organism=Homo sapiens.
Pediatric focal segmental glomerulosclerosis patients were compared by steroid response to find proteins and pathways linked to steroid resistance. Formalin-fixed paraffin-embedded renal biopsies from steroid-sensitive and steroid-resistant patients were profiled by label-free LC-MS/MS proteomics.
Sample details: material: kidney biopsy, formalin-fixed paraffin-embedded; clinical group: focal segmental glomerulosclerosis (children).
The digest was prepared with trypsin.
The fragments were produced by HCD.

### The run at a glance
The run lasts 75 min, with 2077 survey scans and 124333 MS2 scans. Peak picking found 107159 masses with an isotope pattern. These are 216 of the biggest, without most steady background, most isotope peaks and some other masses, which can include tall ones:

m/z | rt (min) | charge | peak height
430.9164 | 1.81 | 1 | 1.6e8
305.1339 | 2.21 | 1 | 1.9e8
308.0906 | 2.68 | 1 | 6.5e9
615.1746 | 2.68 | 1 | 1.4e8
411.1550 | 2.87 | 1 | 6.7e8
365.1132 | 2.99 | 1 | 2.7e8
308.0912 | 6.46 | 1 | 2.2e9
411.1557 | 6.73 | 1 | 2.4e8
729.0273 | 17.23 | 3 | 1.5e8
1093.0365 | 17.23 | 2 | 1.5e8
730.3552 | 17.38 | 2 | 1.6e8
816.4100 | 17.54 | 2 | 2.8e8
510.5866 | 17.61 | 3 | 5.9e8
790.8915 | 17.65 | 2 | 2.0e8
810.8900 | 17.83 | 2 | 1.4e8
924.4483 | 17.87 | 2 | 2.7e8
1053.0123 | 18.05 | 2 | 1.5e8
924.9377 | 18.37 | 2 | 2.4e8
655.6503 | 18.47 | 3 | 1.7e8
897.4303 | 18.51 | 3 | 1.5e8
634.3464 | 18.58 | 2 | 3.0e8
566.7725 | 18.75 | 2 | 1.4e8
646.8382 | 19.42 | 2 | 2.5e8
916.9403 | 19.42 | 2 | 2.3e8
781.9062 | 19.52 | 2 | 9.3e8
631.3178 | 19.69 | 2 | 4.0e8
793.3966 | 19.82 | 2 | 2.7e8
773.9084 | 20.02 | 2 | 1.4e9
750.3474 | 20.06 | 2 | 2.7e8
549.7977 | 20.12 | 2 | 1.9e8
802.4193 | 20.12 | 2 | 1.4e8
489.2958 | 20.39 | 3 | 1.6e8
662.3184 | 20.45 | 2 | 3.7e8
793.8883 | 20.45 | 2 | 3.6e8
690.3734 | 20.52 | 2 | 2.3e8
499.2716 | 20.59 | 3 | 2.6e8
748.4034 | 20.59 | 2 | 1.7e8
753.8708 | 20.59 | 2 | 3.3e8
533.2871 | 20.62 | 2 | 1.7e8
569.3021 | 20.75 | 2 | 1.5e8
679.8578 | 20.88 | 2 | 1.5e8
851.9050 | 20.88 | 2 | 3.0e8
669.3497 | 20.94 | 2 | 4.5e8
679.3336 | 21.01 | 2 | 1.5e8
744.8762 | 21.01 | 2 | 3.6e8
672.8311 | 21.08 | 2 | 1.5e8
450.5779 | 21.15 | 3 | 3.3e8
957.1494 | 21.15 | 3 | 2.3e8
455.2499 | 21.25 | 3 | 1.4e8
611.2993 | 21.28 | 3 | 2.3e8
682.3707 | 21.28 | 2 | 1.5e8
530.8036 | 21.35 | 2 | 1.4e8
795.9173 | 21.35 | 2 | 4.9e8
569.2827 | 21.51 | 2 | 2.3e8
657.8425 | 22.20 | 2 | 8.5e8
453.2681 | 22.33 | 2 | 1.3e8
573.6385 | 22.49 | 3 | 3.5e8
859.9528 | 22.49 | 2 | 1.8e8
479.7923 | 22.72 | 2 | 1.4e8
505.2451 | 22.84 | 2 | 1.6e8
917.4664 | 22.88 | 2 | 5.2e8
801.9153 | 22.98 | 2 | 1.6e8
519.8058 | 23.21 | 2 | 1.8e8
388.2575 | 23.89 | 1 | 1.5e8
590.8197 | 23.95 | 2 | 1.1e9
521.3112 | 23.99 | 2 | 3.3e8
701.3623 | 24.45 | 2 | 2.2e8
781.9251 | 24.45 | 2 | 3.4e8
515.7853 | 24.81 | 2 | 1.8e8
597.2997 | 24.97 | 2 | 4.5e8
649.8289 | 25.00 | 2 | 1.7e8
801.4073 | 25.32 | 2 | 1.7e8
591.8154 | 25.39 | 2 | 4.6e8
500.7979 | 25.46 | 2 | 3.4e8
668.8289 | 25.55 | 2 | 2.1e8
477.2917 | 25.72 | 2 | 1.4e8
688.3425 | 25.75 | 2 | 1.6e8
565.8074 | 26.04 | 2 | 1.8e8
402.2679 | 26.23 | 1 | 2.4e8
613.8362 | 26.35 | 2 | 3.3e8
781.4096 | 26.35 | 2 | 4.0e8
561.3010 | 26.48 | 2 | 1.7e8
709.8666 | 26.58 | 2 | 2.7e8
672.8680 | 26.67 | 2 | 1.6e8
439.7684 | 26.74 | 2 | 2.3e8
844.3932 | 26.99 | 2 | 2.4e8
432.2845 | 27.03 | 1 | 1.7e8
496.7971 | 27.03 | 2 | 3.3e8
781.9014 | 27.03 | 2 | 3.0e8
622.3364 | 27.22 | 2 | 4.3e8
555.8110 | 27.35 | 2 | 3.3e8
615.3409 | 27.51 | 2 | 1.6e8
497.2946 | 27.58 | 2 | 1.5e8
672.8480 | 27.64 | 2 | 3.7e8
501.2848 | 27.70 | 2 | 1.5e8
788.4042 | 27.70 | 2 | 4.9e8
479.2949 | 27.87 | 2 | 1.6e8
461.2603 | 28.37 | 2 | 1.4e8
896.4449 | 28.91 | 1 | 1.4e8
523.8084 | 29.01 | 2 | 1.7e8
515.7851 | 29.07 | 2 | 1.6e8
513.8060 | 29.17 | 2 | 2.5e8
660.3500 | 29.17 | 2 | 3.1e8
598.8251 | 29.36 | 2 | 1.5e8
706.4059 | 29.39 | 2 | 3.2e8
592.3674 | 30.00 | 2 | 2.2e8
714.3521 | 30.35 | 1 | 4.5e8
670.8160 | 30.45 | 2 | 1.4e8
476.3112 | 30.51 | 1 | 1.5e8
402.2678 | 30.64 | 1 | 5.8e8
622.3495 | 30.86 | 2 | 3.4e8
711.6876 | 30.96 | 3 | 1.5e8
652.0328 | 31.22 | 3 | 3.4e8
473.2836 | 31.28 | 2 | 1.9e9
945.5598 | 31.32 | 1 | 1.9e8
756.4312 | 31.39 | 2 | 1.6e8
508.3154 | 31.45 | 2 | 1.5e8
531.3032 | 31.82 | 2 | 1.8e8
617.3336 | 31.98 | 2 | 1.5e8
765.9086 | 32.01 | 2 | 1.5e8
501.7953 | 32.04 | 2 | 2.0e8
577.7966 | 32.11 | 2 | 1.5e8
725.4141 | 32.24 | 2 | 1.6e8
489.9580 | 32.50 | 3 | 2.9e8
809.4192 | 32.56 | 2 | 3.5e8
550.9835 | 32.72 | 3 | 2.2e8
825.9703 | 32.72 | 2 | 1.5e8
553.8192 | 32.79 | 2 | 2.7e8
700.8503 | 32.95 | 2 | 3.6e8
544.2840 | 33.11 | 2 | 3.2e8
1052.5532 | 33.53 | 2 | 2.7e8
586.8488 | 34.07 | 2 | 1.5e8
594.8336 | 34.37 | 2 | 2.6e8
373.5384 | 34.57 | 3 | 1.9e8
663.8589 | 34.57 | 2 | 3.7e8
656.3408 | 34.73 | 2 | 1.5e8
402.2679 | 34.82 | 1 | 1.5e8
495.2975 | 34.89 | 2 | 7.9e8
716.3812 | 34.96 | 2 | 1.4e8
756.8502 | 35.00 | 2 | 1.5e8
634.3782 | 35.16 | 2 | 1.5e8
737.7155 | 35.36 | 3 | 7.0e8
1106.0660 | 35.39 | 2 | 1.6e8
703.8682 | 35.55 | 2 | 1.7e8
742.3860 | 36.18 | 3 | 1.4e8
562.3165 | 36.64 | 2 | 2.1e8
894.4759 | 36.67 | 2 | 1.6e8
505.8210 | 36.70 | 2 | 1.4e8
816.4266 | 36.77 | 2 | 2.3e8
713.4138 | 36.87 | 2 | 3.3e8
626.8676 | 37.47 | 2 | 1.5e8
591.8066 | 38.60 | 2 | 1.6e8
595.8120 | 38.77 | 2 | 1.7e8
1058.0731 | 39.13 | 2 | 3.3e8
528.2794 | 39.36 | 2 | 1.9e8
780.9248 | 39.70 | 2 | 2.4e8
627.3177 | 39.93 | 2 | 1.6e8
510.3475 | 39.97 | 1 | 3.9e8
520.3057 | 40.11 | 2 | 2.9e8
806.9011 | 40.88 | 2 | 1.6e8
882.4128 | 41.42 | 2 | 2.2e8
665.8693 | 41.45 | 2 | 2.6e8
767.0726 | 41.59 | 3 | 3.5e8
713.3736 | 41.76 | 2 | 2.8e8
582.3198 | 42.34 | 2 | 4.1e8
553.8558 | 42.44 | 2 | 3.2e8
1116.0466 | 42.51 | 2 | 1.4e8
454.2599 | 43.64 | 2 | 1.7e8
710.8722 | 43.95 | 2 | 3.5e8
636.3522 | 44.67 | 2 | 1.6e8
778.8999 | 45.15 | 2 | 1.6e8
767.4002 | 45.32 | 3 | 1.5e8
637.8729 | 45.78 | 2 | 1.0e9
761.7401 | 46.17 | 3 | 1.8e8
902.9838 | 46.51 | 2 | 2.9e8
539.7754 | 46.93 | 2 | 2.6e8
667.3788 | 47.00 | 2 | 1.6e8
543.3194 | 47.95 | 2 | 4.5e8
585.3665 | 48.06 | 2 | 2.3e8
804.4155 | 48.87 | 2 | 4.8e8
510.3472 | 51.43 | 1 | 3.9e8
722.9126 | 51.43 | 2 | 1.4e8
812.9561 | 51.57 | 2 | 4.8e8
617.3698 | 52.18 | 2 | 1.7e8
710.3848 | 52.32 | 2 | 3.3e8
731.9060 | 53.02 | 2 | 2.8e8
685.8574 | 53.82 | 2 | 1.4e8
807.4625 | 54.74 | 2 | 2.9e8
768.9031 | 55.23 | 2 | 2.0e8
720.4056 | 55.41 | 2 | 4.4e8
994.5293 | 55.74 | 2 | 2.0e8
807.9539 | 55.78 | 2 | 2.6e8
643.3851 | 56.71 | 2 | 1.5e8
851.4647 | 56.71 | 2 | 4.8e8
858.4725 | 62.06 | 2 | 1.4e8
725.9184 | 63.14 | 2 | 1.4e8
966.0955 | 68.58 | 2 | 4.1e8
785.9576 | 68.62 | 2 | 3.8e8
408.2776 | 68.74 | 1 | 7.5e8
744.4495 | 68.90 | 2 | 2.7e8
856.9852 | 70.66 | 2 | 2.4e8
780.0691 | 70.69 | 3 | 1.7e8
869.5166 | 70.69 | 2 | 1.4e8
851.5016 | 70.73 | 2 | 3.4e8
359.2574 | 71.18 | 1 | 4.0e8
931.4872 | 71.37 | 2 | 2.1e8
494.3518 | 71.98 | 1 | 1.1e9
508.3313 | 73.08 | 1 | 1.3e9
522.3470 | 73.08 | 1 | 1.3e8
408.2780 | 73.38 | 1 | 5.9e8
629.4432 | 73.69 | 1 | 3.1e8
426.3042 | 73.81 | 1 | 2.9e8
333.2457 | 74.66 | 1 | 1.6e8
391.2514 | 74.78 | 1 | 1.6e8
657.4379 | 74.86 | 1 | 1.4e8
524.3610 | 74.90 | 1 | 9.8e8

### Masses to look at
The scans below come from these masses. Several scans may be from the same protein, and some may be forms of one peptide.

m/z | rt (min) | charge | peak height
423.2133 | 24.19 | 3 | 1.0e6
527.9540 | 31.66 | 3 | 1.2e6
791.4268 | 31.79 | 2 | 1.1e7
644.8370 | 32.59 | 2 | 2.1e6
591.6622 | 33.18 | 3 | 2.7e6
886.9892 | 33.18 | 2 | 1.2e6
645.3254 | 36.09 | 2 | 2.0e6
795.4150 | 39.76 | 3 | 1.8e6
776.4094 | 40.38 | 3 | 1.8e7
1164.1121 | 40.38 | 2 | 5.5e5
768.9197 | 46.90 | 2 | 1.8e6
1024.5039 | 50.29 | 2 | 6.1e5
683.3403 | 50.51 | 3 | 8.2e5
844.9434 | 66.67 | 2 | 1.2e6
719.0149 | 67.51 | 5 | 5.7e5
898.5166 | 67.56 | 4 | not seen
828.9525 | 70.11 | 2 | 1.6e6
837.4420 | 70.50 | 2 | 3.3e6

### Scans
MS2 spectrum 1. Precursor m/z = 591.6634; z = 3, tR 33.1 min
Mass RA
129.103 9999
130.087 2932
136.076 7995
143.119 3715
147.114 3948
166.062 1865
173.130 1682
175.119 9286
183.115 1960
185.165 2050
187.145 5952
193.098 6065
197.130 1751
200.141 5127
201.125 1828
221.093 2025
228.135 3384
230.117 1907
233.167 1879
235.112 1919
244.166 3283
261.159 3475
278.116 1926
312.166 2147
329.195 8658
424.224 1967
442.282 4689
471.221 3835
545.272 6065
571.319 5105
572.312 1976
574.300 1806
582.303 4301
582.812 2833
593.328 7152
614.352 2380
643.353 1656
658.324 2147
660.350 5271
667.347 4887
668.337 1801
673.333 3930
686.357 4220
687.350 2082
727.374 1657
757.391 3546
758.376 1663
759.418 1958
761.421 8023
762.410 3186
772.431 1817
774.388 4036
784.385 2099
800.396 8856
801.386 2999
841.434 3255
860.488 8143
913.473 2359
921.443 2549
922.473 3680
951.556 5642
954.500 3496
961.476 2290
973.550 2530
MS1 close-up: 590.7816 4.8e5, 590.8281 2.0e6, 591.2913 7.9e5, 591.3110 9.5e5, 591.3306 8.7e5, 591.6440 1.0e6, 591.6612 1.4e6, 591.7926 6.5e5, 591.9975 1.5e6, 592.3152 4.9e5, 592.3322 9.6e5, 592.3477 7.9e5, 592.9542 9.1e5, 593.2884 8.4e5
ID: TQLK(me)EFVLNDELPGR, 0.65 or TQLKE(me)FVLNDELPGR, 0.20
Positional isomers that this scan does not fully resolve.
Protein: Flavin-containing monooxygenase 1 (FMO1, Q01740)
Peak annotations (top candidate): 175.119 [y1], 800.396 [y7], 329.195 [y3], 860.488 [b7], 761.421 [b6], 571.319 [y5], 442.282 [y4], 686.357 [y6], 762.410 [b13-H2O 2+], 614.352 [b5], 913.473 [y8], 312.166 [y3-NH3], 230.117 [b2], 772.431 [y13 2+], 668.337 [y6-H2O]

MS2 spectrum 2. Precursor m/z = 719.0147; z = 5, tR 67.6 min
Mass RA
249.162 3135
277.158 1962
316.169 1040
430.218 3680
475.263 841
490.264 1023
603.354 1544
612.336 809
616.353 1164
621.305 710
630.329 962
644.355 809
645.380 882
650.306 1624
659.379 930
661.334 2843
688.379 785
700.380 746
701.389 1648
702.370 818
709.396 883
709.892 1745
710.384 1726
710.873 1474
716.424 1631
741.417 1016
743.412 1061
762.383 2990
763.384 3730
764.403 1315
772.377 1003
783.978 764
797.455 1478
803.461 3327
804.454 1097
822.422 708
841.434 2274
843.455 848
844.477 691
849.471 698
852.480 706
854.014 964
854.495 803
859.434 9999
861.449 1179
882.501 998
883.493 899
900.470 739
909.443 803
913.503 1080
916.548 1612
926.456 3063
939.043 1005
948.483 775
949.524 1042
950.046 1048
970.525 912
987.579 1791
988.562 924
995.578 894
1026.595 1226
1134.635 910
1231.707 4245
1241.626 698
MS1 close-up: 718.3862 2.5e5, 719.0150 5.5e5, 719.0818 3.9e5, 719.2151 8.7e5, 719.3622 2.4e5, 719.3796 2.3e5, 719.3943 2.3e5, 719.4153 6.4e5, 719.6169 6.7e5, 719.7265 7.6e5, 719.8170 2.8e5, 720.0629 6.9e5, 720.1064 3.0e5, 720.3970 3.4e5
ID: YIFPAHLQKPTLAIIGLIKPLGSM(ox)IPTGETQAR, 0.90
Protein: Flavin-containing monooxygenase 1 (FMO1, Q01740)
Peak annotations: 859.434 [y8], 430.218 [y8 2+], 249.162 [a2], 762.383 [y7], 661.334 [y6], 841.434 [y8-H2O], 277.158 [b2], 797.455 [b14 2+], 316.169 [internal FPA], 939.043 [b17 2+], 882.501 [b16 2+], 854.014 [b15 2+], 970.525 [b8], 475.263 [y4], 849.471 [y16-NH3 2+]
Probably mixed in: AHQANQLYPFAISLIESVR, 3+, precursor 719.73. Ions: 490.264 [y4], 603.354 [y5], 650.306 [b6], 916.548 [y8], 926.456 [b8], 1231.707 [y11]

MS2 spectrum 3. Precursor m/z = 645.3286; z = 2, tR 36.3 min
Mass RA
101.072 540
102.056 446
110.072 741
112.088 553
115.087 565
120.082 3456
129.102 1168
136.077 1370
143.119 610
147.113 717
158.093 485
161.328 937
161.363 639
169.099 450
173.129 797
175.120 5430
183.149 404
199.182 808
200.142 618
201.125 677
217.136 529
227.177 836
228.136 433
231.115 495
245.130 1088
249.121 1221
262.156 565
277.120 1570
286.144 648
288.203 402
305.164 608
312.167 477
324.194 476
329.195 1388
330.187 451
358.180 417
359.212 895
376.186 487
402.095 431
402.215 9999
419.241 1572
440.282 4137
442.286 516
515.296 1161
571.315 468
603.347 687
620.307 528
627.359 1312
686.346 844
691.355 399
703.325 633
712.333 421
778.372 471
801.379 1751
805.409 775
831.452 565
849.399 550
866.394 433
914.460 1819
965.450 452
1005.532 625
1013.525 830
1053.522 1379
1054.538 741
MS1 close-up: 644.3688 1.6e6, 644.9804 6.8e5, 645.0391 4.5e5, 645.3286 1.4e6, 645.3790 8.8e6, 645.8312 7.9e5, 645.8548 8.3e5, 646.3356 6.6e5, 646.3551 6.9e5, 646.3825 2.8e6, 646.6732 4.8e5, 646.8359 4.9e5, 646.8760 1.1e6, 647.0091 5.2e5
ID: EFVLN(deam)DELPGR, 0.99
Protein: Flavin-containing monooxygenase 1 (FMO1, Q01740)
Peak annotations: 175.120 [y1], 120.082 [immonium F], 914.460 [y8], 801.379 [y7], 277.120 [b2], 329.195 [y3], 249.121 [a2], 686.346 [y6], 1013.525 [y9], 112.088 [immonium R-NH3], 376.186 [b3], 158.093 [y1-NH3], 312.167 [y3-NH3], 571.315 [y5], 102.056 [a1], 358.180 [b3-H2O]

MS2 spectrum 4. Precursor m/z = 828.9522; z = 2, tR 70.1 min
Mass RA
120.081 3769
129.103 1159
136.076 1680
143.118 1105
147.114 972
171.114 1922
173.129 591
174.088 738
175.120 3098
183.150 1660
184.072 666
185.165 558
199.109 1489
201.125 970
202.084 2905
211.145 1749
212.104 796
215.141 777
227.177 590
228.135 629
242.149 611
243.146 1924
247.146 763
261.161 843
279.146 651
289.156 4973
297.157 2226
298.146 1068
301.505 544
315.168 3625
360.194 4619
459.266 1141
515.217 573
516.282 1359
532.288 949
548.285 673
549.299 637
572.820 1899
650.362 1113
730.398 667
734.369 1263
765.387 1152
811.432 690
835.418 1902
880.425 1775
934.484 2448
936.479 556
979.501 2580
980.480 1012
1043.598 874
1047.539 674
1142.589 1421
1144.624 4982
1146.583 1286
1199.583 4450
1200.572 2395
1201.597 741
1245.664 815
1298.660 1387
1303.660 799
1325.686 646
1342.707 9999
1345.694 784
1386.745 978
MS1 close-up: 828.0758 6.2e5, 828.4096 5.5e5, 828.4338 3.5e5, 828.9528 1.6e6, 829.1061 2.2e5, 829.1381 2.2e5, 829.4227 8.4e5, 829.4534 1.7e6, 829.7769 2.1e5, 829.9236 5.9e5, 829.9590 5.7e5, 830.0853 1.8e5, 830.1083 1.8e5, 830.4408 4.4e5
ID: NSLPTPIVTWLMER, 0.99
Protein: Flavin-containing monooxygenase 1 (FMO1, Q01740)
Peak annotations: 1342.707 [y11], 1144.624 [y9], 315.168 [b3], 175.120 [y1], 202.084 [b2], 934.484 [y7], 297.157 [b3-H2O], 835.418 [y6], 572.820 [y9 2+], 734.369 [y5], 1245.664 [y10], 174.088 [a2], 548.285 [y4], 184.072 [b2-H2O], 1325.686 [y11-NH3]

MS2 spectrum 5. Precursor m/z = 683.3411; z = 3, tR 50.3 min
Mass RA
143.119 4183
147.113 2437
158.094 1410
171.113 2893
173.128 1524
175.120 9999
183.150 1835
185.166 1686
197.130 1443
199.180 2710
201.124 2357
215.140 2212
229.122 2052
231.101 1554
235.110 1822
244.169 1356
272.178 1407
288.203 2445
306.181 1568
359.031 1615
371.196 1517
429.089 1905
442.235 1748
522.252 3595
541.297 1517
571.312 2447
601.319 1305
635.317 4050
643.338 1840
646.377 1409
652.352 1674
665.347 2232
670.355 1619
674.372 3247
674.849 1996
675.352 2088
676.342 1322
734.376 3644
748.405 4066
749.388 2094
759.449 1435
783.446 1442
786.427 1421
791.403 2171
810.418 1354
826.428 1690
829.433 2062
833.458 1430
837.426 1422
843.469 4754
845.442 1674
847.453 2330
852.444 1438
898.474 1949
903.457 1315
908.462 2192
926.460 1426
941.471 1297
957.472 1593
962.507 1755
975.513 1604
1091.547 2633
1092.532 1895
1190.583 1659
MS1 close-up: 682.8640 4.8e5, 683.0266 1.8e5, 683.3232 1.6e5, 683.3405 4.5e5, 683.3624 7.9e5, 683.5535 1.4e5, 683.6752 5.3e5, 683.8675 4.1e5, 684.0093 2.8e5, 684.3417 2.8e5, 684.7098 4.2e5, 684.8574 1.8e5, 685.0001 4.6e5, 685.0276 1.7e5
ID: AVAEAVETGEEDVIM(ox)EALR, 0.99
Protein: Chaperone Ric-8A (RIC8A, Q9NPQ8)
Peak annotations: 175.120 [y1], 143.119 [a2], 748.405 [y6], 635.317 [y5], 171.113 [b2], 1091.547 [y9], 288.203 [y2], 962.507 [y8], 442.235 [b5], 371.196 [b4], 541.297 [b6], 158.094 [y1-NH3]

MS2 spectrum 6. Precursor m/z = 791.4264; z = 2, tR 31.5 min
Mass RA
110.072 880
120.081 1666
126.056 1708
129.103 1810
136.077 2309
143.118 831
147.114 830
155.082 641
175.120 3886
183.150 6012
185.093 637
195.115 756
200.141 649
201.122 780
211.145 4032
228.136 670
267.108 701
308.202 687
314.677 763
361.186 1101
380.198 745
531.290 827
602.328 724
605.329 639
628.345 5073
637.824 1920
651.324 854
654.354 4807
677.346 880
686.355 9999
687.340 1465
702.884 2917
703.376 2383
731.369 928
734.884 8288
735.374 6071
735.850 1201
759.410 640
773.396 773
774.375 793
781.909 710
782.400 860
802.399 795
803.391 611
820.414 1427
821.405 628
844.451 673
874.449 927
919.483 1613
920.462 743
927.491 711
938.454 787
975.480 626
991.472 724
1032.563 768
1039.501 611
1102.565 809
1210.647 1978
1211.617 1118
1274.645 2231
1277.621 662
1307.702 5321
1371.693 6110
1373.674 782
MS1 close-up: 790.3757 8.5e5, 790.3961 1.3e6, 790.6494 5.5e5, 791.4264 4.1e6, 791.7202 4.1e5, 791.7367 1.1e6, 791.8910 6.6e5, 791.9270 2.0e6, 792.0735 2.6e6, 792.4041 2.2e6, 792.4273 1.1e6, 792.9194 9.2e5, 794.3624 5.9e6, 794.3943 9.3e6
ID: LPPPSVM(ox)IEEINAR, 0.99
Protein: Flavin-containing monooxygenase 1 (FMO1, Q01740)
Peak annotations: 686.355 [y12 2+], 734.884 [y13 2+], 1371.693 [y12], 183.150 [a2], 1307.702 [y12-CH4SO], 654.354 [y12-CH4SO 2+], 211.145 [b2], 175.120 [y1], 702.884 [y13-CH4SO 2+], 1274.645 [y11], 1210.647 [y11-CH4SO], 637.824 [y11 2+], 731.369 [y6], 677.346 [y12-H2O 2+], 195.115 [internal PP], 991.472 [y8], 602.328 [y5], 927.491 [y8-CH4SO], 308.202 [b3], 844.451 [y7], 228.136 [internal IN], 200.141 [internal IN-CO], 185.093 [internal PS]

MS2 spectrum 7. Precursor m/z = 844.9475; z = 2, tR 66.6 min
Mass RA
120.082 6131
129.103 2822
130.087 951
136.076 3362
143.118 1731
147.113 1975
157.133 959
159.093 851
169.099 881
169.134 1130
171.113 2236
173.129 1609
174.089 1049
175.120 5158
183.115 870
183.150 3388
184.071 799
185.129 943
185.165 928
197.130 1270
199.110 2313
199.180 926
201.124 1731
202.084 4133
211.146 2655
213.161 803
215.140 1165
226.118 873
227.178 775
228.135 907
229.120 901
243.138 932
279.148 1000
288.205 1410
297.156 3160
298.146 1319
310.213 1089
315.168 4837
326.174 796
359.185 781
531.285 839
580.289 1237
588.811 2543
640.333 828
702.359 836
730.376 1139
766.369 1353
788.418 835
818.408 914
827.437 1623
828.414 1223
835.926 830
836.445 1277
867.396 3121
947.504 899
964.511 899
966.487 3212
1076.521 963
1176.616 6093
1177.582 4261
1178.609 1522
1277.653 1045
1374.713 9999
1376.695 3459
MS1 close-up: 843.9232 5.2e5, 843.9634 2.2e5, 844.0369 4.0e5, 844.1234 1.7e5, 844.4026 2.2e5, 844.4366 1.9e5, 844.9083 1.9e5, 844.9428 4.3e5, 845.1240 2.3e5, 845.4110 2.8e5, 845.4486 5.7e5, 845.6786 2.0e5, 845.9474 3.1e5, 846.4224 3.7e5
Relative to scan 4, the neutral mass is about 31.99 Da heavier. Shared peaks include scan 4's b2, b3 and y1. Shifted by that mass, divided by the ion's charge: that scan's y5 to 766.369, y7 to 966.487, y9 to 1176.616, y9 2+ to 588.811, y10 to 1277.653.
ID: NSLPTPIVTWLM(diox)ER, 0.80 or NSLPTPIVTW(diox)LMER, 0.10
Positional isomers that this scan does not fully resolve.
Protein: Flavin-containing monooxygenase 1 (FMO1, Q01740)
Peak annotations (top candidate): 1374.713 [y11], 1176.616 [y9], 175.120 [y1], 315.168 [b3], 202.084 [b2], 183.150 [internal LP-CO], 966.487 [y7], 297.156 [b3-H2O], 211.146 [internal LP], 588.811 [y9 2+], 199.110 [internal PT], 171.113 [internal PT-CO], 201.124 [internal SL], 173.129 [internal SL-CO], 766.369 [y5], 298.146 [b3-NH3], 310.213 [internal PIV], 174.089 [a2], 1277.653 [y10], 185.165 [internal IV-CO], 183.115 [internal SL-H2O], 159.093 [immonium W], 531.285 [y8-H2O 2+], 835.926 [precursor-H2O 2+], 213.161 [internal IV], 184.071 [b2-H2O]

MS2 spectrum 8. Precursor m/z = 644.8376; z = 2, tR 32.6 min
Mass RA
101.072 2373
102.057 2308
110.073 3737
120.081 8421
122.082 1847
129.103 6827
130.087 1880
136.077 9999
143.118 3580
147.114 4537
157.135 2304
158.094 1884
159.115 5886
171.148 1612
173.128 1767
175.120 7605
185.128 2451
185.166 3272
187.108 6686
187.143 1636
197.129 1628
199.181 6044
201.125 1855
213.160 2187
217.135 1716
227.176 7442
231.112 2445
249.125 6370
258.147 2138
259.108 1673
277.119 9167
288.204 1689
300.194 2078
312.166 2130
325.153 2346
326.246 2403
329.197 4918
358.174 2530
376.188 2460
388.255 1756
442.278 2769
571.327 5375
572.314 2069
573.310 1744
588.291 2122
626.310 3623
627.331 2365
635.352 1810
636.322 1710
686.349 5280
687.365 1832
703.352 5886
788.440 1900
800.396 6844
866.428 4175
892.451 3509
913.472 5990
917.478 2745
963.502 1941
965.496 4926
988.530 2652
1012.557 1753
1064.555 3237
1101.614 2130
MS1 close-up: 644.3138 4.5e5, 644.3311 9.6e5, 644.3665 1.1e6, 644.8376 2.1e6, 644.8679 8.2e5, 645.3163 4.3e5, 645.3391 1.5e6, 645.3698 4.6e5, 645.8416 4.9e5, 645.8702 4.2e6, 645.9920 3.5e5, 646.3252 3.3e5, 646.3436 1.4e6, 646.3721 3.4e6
Relative to scan 3, the neutral mass is about 0.98 Da lighter. Recurring here: that scan's b2, b3, y1, y3, y5 and y6. Shifted by that mass: that scan's y7 to 800.396, y8 to 913.472, y9 to 1012.557.
ID: EFVLNDELPGR, 0.99
Protein: Flavin-containing monooxygenase 1 (FMO1, Q01740)
Peak annotations: 277.119 [b2], 120.081 [immonium F], 175.120 [y1], 800.396 [y7], 249.125 [a2], 913.472 [y8], 571.327 [y5], 686.349 [y6], 329.197 [y3], 442.278 [y4], 358.174 [b3-H2O], 376.188 [b3], 102.057 [a1], 312.166 [y3-NH3], 158.094 [y1-NH3], 1012.557 [y9], 636.322 [precursor-NH3 2+], 259.108 [b2-H2O]

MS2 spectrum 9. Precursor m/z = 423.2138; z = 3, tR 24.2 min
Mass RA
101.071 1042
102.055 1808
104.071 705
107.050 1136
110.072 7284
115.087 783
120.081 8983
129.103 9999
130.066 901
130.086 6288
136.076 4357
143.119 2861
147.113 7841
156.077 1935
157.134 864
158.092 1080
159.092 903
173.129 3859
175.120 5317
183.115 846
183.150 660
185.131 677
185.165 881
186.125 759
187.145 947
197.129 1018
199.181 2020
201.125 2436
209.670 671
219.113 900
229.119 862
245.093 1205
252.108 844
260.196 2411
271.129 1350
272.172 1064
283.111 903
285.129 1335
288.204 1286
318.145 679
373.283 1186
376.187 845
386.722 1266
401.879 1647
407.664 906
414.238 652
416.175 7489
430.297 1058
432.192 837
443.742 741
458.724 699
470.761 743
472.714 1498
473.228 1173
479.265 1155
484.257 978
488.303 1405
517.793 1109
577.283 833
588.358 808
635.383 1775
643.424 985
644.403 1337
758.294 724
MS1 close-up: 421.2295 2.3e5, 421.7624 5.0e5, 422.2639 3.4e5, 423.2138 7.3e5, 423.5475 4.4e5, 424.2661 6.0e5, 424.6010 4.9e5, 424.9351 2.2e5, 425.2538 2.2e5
ID: M(ox)YANHFDLLK, 0.99
Protein: Flavin-containing monooxygenase 1 (FMO1, Q01740)
Peak annotations: 129.103 [y1-H2O], 120.081 [immonium F], 147.113 [y1], 110.072 [immonium H], 130.086 [y1-NH3], 136.076 [immonium Y], 260.196 [y2], 635.383 [y5], 401.879 [precursor-CH4SO 3+], 488.303 [y4], 386.722 [y6 2+], 373.283 [y3], 479.265 [y8 2+], 187.145 [y3 2+], 283.111 [a2], 376.187 [internal FDL], 432.192 [b4-CH4SO], 443.742 [y7 2+], 318.145 [b3-CH4SO]

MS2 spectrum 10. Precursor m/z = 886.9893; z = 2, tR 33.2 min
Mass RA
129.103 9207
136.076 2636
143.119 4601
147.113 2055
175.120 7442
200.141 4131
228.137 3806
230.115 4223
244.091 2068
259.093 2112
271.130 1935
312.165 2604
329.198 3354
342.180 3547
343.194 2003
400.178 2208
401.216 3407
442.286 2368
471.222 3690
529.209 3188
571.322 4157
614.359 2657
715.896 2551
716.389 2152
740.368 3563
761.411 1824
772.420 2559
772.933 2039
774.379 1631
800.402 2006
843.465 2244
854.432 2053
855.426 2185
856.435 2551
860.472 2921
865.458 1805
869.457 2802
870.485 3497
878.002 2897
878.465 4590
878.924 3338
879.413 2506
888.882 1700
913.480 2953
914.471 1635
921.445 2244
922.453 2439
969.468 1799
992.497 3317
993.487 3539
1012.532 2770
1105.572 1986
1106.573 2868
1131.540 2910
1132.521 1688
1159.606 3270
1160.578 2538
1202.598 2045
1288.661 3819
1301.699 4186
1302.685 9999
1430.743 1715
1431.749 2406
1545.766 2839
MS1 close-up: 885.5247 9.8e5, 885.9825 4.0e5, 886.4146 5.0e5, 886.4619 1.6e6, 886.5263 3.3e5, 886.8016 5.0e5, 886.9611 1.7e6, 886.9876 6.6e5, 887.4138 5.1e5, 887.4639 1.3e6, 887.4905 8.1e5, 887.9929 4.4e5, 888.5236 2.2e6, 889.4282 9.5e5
Compared with scan 8, this peptide measures about 484.30 Da heavier. Recurring here: scan 8's y1, y3, y4, y5, y7 and y8. Shifted by that mass: scan 8's b2 to 761.411 (b6 here), b3 to 860.472 (b7 here).
ID: TQLK(me)EFVLNDELPGR, 0.80 or TQLKE(me)FVLNDELPGR, 0.10
Positional isomers that this scan does not fully resolve.
Protein: Flavin-containing monooxygenase 1 (FMO1, Q01740)
Peak annotations (top candidate): 175.120 [y1], 878.465 [precursor-NH3 2+], 230.115 [b2], 571.322 [y5], 1288.661 [y11], 329.198 [y3], 1159.606 [y10], 913.480 [y8], 860.472 [b7], 1012.532 [y9], 614.359 [b5], 312.165 [y3-NH3], 772.420 [y13 2+], 715.896 [y12 2+], 1431.749 [y12 isotope], 442.286 [y4], 843.465 [b7-NH3], 800.402 [y7], 343.194 [b3], 761.411 [b6], 1430.743 [y12]

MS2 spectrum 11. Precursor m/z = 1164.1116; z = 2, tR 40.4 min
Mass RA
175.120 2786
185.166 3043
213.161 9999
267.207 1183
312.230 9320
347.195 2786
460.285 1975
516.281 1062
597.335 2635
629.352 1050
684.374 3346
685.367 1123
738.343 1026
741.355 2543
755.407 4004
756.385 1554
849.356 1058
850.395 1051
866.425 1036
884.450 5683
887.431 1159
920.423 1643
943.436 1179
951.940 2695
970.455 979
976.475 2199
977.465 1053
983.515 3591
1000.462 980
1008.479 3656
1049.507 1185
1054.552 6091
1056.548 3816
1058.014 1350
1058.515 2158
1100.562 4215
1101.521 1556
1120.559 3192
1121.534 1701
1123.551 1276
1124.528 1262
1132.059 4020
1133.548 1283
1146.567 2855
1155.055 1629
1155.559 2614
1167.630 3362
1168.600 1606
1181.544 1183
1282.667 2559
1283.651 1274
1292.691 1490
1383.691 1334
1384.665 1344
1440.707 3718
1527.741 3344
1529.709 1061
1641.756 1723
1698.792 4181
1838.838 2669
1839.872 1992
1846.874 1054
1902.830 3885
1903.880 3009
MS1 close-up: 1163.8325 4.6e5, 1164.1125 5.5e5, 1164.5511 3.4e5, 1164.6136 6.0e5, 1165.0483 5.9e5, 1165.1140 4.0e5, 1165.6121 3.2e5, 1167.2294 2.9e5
ID: VLVIGM(ox)GNSGTDIAVEASHLAEK, 0.99
Protein: Flavin-containing monooxygenase 1 (FMO1, Q01740)
Peak annotations: 213.161 [b2], 312.230 [b3], 1054.552 [y10], 884.450 [y8], 755.407 [y7], 1440.707 [y14], 1008.479 [y20 2+], 983.515 [y9], 1167.630 [y11], 684.374 [y6], 1527.741 [y15], 185.166 [a2], 347.195 [y3], 951.940 [y19 2+], 597.335 [y5], 1282.667 [y12], 1058.515 [y21 2+ isotope], 460.285 [y4], 1058.014 [y21 2+], 1383.691 [y13], 1049.507 [y21-NH3 2+], 943.436 [y19-NH3 2+], 866.425 [y8-H2O]

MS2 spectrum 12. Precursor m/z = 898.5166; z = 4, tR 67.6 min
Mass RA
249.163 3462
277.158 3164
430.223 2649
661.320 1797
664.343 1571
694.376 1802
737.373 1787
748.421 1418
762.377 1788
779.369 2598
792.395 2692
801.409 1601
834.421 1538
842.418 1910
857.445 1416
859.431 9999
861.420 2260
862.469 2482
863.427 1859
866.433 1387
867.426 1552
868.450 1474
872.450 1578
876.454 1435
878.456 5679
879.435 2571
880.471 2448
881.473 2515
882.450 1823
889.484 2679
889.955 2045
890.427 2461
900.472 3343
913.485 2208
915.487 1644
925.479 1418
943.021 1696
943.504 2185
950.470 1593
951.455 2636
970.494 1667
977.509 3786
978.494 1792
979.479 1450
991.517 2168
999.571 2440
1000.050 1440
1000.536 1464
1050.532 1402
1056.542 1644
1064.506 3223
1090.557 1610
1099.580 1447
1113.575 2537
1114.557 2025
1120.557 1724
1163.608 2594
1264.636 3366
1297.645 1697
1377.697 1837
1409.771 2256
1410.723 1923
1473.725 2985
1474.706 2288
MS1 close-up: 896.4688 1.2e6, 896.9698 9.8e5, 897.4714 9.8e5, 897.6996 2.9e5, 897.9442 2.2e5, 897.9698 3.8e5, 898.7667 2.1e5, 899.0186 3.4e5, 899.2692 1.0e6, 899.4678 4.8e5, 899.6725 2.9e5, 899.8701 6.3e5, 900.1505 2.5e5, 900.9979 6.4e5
The same neutral mass as scan 2, at another charge and at about the same time. The peaks in common include scan 2's b2, y6, y7, y8 and y8 2+.
ID: YIFPAHLQKPTLAIIGLIKPLGSM(ox)IPTGETQAR, 0.90
Protein: Flavin-containing monooxygenase 1 (FMO1, Q01740)
Peak annotations: 859.431 [y8], 249.163 [a2], 277.158 [b2], 1473.725 [y14], 430.223 [y8 2+], 999.571 [y19 2+], 1409.771 [b12], 661.320 [y6], 762.377 [y7], 737.373 [y14 2+], 943.021 [y18 2+], 801.409 [y15 2+]
Probably mixed in: LGEHNIDVLEGNEQFINAAKIITHPNFNGNTLDNDIM(ox)LIK, 5+, precursor 899.07. Ions: 664.343 [b6], 779.369 [b7], 862.469 [y7], 991.517 [b9]

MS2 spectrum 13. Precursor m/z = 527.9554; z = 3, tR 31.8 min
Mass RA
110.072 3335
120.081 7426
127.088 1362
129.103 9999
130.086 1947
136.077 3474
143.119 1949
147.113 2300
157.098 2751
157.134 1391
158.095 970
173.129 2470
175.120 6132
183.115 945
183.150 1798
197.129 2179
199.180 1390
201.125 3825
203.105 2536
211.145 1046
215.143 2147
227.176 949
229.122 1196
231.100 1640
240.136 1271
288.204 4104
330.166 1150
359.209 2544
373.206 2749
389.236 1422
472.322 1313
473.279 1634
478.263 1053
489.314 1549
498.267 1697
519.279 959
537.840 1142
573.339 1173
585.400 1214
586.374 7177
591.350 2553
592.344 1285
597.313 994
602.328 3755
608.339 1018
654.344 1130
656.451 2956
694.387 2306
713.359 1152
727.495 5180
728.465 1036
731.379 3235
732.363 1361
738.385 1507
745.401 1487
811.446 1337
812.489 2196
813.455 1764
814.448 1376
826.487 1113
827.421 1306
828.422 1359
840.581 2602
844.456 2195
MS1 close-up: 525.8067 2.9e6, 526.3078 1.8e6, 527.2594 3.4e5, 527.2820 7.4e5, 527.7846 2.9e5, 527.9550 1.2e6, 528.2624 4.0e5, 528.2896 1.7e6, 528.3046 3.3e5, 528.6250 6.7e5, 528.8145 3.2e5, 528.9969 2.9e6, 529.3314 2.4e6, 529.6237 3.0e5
Same neutral mass as scan 6, in a different charge state and at about the same time. The peaks in common include that scan's b2, y1, y5, y6 and y7.
ID: LPPPSVM(ox)IEEINAR, 0.99
Protein: Flavin-containing monooxygenase 1 (FMO1, Q01740)
Peak annotations: 175.120 [y1], 602.328 [y5], 731.379 [y6], 591.350 [b6], 844.456 [y7], 183.150 [a2], 473.279 [y4], 738.385 [b7], 828.422 [y7-NH3 isotope], 827.421 [y7-NH3], 573.339 [b6-H2O], 713.359 [y6-H2O], 211.145 [b2], 158.095 [y1-NH3]

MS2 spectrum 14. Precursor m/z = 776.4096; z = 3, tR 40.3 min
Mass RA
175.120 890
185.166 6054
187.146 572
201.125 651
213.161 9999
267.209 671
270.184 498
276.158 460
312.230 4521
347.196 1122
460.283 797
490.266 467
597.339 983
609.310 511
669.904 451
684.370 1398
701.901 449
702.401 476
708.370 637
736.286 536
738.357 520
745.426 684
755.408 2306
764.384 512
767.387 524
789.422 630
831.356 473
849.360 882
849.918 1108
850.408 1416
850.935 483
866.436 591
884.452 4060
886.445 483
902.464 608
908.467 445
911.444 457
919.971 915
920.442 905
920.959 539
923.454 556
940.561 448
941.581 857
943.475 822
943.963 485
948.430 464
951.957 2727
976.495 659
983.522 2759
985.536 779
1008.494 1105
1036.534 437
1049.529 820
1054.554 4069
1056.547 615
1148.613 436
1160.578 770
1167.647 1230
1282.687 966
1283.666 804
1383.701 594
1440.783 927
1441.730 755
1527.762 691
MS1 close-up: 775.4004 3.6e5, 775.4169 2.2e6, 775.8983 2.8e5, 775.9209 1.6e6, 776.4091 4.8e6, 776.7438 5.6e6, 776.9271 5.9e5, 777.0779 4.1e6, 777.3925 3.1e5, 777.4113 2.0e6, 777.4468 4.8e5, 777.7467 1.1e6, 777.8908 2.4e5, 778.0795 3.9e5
The same neutral mass as scan 11, at another charge and at about the same time. Shared peaks include that scan's y9, y10, y11, y12, y13, y15, y19 2+ and y20 2+.
ID: VLVIGM(ox)GNSGTDIAVEASHLAEK, 0.99
Protein: Flavin-containing monooxygenase 1 (FMO1, Q01740)
Peak annotations: 213.161 [b2], 185.166 [a2], 312.230 [b3], 1054.554 [y10], 884.452 [y8], 983.522 [y9], 951.957 [y19 2+], 755.408 [y7], 684.370 [y6], 1167.647 [y11], 347.196 [y3], 849.918 [y17 2+], 1008.494 [y20 2+], 597.339 [y5], 1282.687 [y12], 1049.529 [y21-NH3 2+], 460.283 [y4], 1160.578 [b12], 1527.762 [y15], 976.495 [y20-CH4SO 2+], 1383.701 [y13], 866.436 [y8-H2O], 923.454 [y18 2+], 764.384 [y15 2+], 270.184 [internal VIG], 276.158 [y2], 1036.534 [y10-H2O]

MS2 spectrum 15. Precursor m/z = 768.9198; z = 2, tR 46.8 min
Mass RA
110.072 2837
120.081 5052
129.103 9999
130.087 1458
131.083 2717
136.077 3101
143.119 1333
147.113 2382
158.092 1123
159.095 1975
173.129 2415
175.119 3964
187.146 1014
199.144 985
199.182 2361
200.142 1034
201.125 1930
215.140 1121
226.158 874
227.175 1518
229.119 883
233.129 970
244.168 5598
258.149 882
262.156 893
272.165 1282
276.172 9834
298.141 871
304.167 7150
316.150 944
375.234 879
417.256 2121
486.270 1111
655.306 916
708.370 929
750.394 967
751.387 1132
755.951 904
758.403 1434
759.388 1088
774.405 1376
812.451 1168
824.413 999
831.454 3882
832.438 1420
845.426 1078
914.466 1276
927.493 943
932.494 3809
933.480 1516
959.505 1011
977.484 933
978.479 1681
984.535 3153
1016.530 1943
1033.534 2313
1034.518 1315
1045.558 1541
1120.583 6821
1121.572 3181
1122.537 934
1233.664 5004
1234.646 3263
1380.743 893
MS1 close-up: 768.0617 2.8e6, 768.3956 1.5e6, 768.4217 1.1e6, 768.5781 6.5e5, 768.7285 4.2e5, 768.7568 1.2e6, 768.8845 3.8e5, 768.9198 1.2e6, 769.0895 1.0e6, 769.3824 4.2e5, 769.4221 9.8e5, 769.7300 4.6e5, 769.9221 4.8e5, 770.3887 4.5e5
ID: (cam)-VFLSTTGGGWVISR, 0.85
Protein: Flavin-containing monooxygenase 1 (FMO1, Q01740)
Peak annotations: 129.103 [a1], 276.172 [a2], 304.167 [b2], 1120.583 [y11], 120.081 [immonium F], 1233.664 [y12], 175.119 [y1], 831.454 [y8], 932.494 [y9], 173.129 [internal LS-CO], 1033.534 [y10], 417.256 [b3], 159.095 [immonium W], 1016.530 [y10-NH3], 201.125 [internal LS], 914.466 [y9-H2O], 158.092 [y1-NH3], 486.270 [b4-H2O], 262.156 [y2], 1380.743 [y13], 375.234 [y3]

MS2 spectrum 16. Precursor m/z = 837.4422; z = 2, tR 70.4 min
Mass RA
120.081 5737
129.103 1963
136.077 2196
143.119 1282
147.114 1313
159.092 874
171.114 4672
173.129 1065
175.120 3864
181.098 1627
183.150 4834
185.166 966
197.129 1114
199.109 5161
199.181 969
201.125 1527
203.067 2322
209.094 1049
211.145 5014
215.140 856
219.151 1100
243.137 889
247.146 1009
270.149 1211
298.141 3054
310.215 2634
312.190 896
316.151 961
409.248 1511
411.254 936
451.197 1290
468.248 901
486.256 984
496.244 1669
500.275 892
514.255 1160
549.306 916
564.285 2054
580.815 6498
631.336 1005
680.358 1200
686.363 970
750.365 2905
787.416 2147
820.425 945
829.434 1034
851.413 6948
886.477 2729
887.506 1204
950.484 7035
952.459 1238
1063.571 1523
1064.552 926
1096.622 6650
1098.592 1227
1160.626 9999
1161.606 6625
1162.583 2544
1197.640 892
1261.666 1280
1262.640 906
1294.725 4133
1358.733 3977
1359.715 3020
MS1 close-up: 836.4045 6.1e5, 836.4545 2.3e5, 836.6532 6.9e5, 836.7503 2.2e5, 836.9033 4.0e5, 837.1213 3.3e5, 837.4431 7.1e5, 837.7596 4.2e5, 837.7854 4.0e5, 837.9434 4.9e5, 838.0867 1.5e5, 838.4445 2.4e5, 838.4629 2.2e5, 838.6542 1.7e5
ID: N(deam)SLPTPIVTWLM(ox)ER, 0.98
Protein: Flavin-containing monooxygenase 1 (FMO1, Q01740)
Peak annotations: 1160.626 [y9], 950.484 [y7], 851.413 [y6], 1096.622 [y9-CH4SO], 580.815 [y9 2+], 1294.725 [y11-CH4SO], 1358.733 [y11], 175.120 [y1], 298.141 [b3-H2O], 750.365 [y5], 310.215 [internal PIV], 203.067 [b2], 787.416 [y6-CH4SO], 564.285 [y4], 496.244 [b5-H2O], 1063.571 [y8], 409.248 [internal LPTP], 451.197 [y3], 1261.666 [y10], 514.255 [b5], 631.336 [y10 2+], 486.256 [a5], 686.363 [y5-CH4SO], 316.151 [b3], 159.092 [immonium W]

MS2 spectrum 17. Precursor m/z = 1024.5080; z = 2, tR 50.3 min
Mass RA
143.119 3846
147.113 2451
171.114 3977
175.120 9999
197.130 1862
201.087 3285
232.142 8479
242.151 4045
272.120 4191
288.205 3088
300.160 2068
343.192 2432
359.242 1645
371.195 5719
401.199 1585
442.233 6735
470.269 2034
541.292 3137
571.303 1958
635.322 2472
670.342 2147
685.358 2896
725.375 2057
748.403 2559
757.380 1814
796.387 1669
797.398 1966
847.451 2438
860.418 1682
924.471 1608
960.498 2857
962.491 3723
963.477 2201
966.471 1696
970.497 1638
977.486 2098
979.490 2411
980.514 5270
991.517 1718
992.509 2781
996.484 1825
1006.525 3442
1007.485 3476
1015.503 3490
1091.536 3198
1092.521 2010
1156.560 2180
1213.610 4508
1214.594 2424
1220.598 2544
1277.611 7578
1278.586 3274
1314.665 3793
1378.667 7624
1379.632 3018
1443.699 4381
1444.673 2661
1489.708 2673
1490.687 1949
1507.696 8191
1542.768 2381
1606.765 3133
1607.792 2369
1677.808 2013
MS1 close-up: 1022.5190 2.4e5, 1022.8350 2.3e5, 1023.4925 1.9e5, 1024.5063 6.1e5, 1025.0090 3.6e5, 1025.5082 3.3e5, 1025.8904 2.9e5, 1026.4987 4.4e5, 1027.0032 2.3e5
The same neutral mass as scan 5, in a different charge state and at about the same time. The peaks in common include scan 5's b5, b6, y1, y2, y5, y6, y8 and y9.
ID: AVAEAVETGEEDVIM(ox)EALR, 0.99
Protein: Chaperone Ric-8A (RIC8A, Q9NPQ8)
Peak annotations: 175.120 [y1], 1507.696 [y13], 1378.667 [y12], 1277.611 [y11], 442.233 [b5], 371.195 [b4], 1213.610 [y11-CH4SO], 1443.699 [y13-CH4SO], 242.151 [b3], 171.114 [b2], 143.119 [a2], 1314.665 [y12-CH4SO], 962.491 [y8], 1015.503 [precursor-H2O 2+], 201.087 [internal AE], 1091.536 [y9], 541.292 [b6], 1606.765 [y14], 288.205 [y2], 1489.708 [y13-H2O], 748.403 [y6], 1220.598 [y10], 635.322 [y5], 1542.768 [y14-CH4SO], 670.342 [b7], 300.160 [internal VAE], 470.269 [y4-H2O], 1677.808 [y15], 1490.687 [y13-NH3], 359.242 [y3]

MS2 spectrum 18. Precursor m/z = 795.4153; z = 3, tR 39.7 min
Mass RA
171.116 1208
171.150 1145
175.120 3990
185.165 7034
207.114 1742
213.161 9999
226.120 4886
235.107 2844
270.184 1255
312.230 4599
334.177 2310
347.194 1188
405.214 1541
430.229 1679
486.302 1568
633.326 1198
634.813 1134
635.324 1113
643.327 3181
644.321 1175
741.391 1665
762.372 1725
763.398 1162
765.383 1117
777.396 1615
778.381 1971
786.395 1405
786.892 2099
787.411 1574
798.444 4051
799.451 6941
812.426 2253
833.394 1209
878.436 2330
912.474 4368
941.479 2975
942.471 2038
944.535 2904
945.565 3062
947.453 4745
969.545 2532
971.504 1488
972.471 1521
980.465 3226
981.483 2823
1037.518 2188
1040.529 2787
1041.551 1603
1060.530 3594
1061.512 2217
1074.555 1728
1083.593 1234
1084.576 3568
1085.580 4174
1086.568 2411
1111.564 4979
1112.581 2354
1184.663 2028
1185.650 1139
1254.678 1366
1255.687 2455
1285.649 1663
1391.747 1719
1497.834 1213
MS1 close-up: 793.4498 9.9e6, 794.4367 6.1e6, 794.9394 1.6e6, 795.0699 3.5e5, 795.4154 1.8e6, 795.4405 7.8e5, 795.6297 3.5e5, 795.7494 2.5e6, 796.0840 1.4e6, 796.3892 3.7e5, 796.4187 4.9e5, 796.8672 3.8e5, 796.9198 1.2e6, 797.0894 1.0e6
ID: VLVIGM(ox)GNSGTDIAVEASH(cam)LAEK, 0.35
Protein: Flavin-containing monooxygenase 1 (FMO1, Q01740), if the peptide is right
Peak annotations: 213.161 [b2], 185.165 [a2], 1111.564 [y10], 312.230 [b3], 980.465 [y19 2+], 941.479 [y8], 1040.529 [y9], 878.436 [y17 2+], 812.426 [y7], 741.391 [y6], 270.184 [internal VIG], 347.194 [y3]

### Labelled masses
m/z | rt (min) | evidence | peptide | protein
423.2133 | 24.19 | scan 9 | M(ox)YANHFDLLK | FMO1
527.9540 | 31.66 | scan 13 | LPPPSVM(ox)IEEINAR | FMO1
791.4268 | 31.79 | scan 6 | LPPPSVM(ox)IEEINAR | FMO1
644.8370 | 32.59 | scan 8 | EFVLNDELPGR | FMO1
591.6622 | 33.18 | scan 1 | TQLK(me)EFVLNDELPGR (site uncertain) | FMO1
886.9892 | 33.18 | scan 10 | TQLK(me)EFVLNDELPGR (site uncertain) | FMO1
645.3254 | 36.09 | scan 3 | EFVLN(deam)DELPGR | FMO1
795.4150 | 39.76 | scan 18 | VLVIGM(ox)GNSGTDIAVEASH(cam)LAEK (only a guess) | FMO1, if the peptide is right
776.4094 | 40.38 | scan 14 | VLVIGM(ox)GNSGTDIAVEASHLAEK | FMO1
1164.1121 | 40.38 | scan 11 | VLVIGM(ox)GNSGTDIAVEASHLAEK | FMO1
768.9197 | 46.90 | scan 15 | (cam)-VFLSTTGGGWVISR | FMO1
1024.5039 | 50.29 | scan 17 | AVAEAVETGEEDVIM(ox)EALR | RIC8A
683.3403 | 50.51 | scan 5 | AVAEAVETGEEDVIM(ox)EALR | RIC8A
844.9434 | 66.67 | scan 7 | NSLPTPIVTWLM(diox)ER (site uncertain) | FMO1
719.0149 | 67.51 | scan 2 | YIFPAHLQKPTLAIIGLIKPLGSM(ox)IPTGETQAR | FMO1
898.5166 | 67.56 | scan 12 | YIFPAHLQKPTLAIIGLIKPLGSM(ox)IPTGETQAR | FMO1
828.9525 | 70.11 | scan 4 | NSLPTPIVTWLMER | FMO1
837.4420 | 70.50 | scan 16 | N(deam)SLPTPIVTWLM(ox)ER | FMO1

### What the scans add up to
- Scans 1, 2, 3, 4, 6, 7, 8, 9, 10, 11, 12, 13, 14, 15 and 16: 8 peptides of Flavin-containing monooxygenase 1 (FMO1, Q01740). These scans cover residues 93-102, 187-223, 245-258, 277-291, 355-387 and 399-412 of its 532 residues. Scan 18 may belong here too.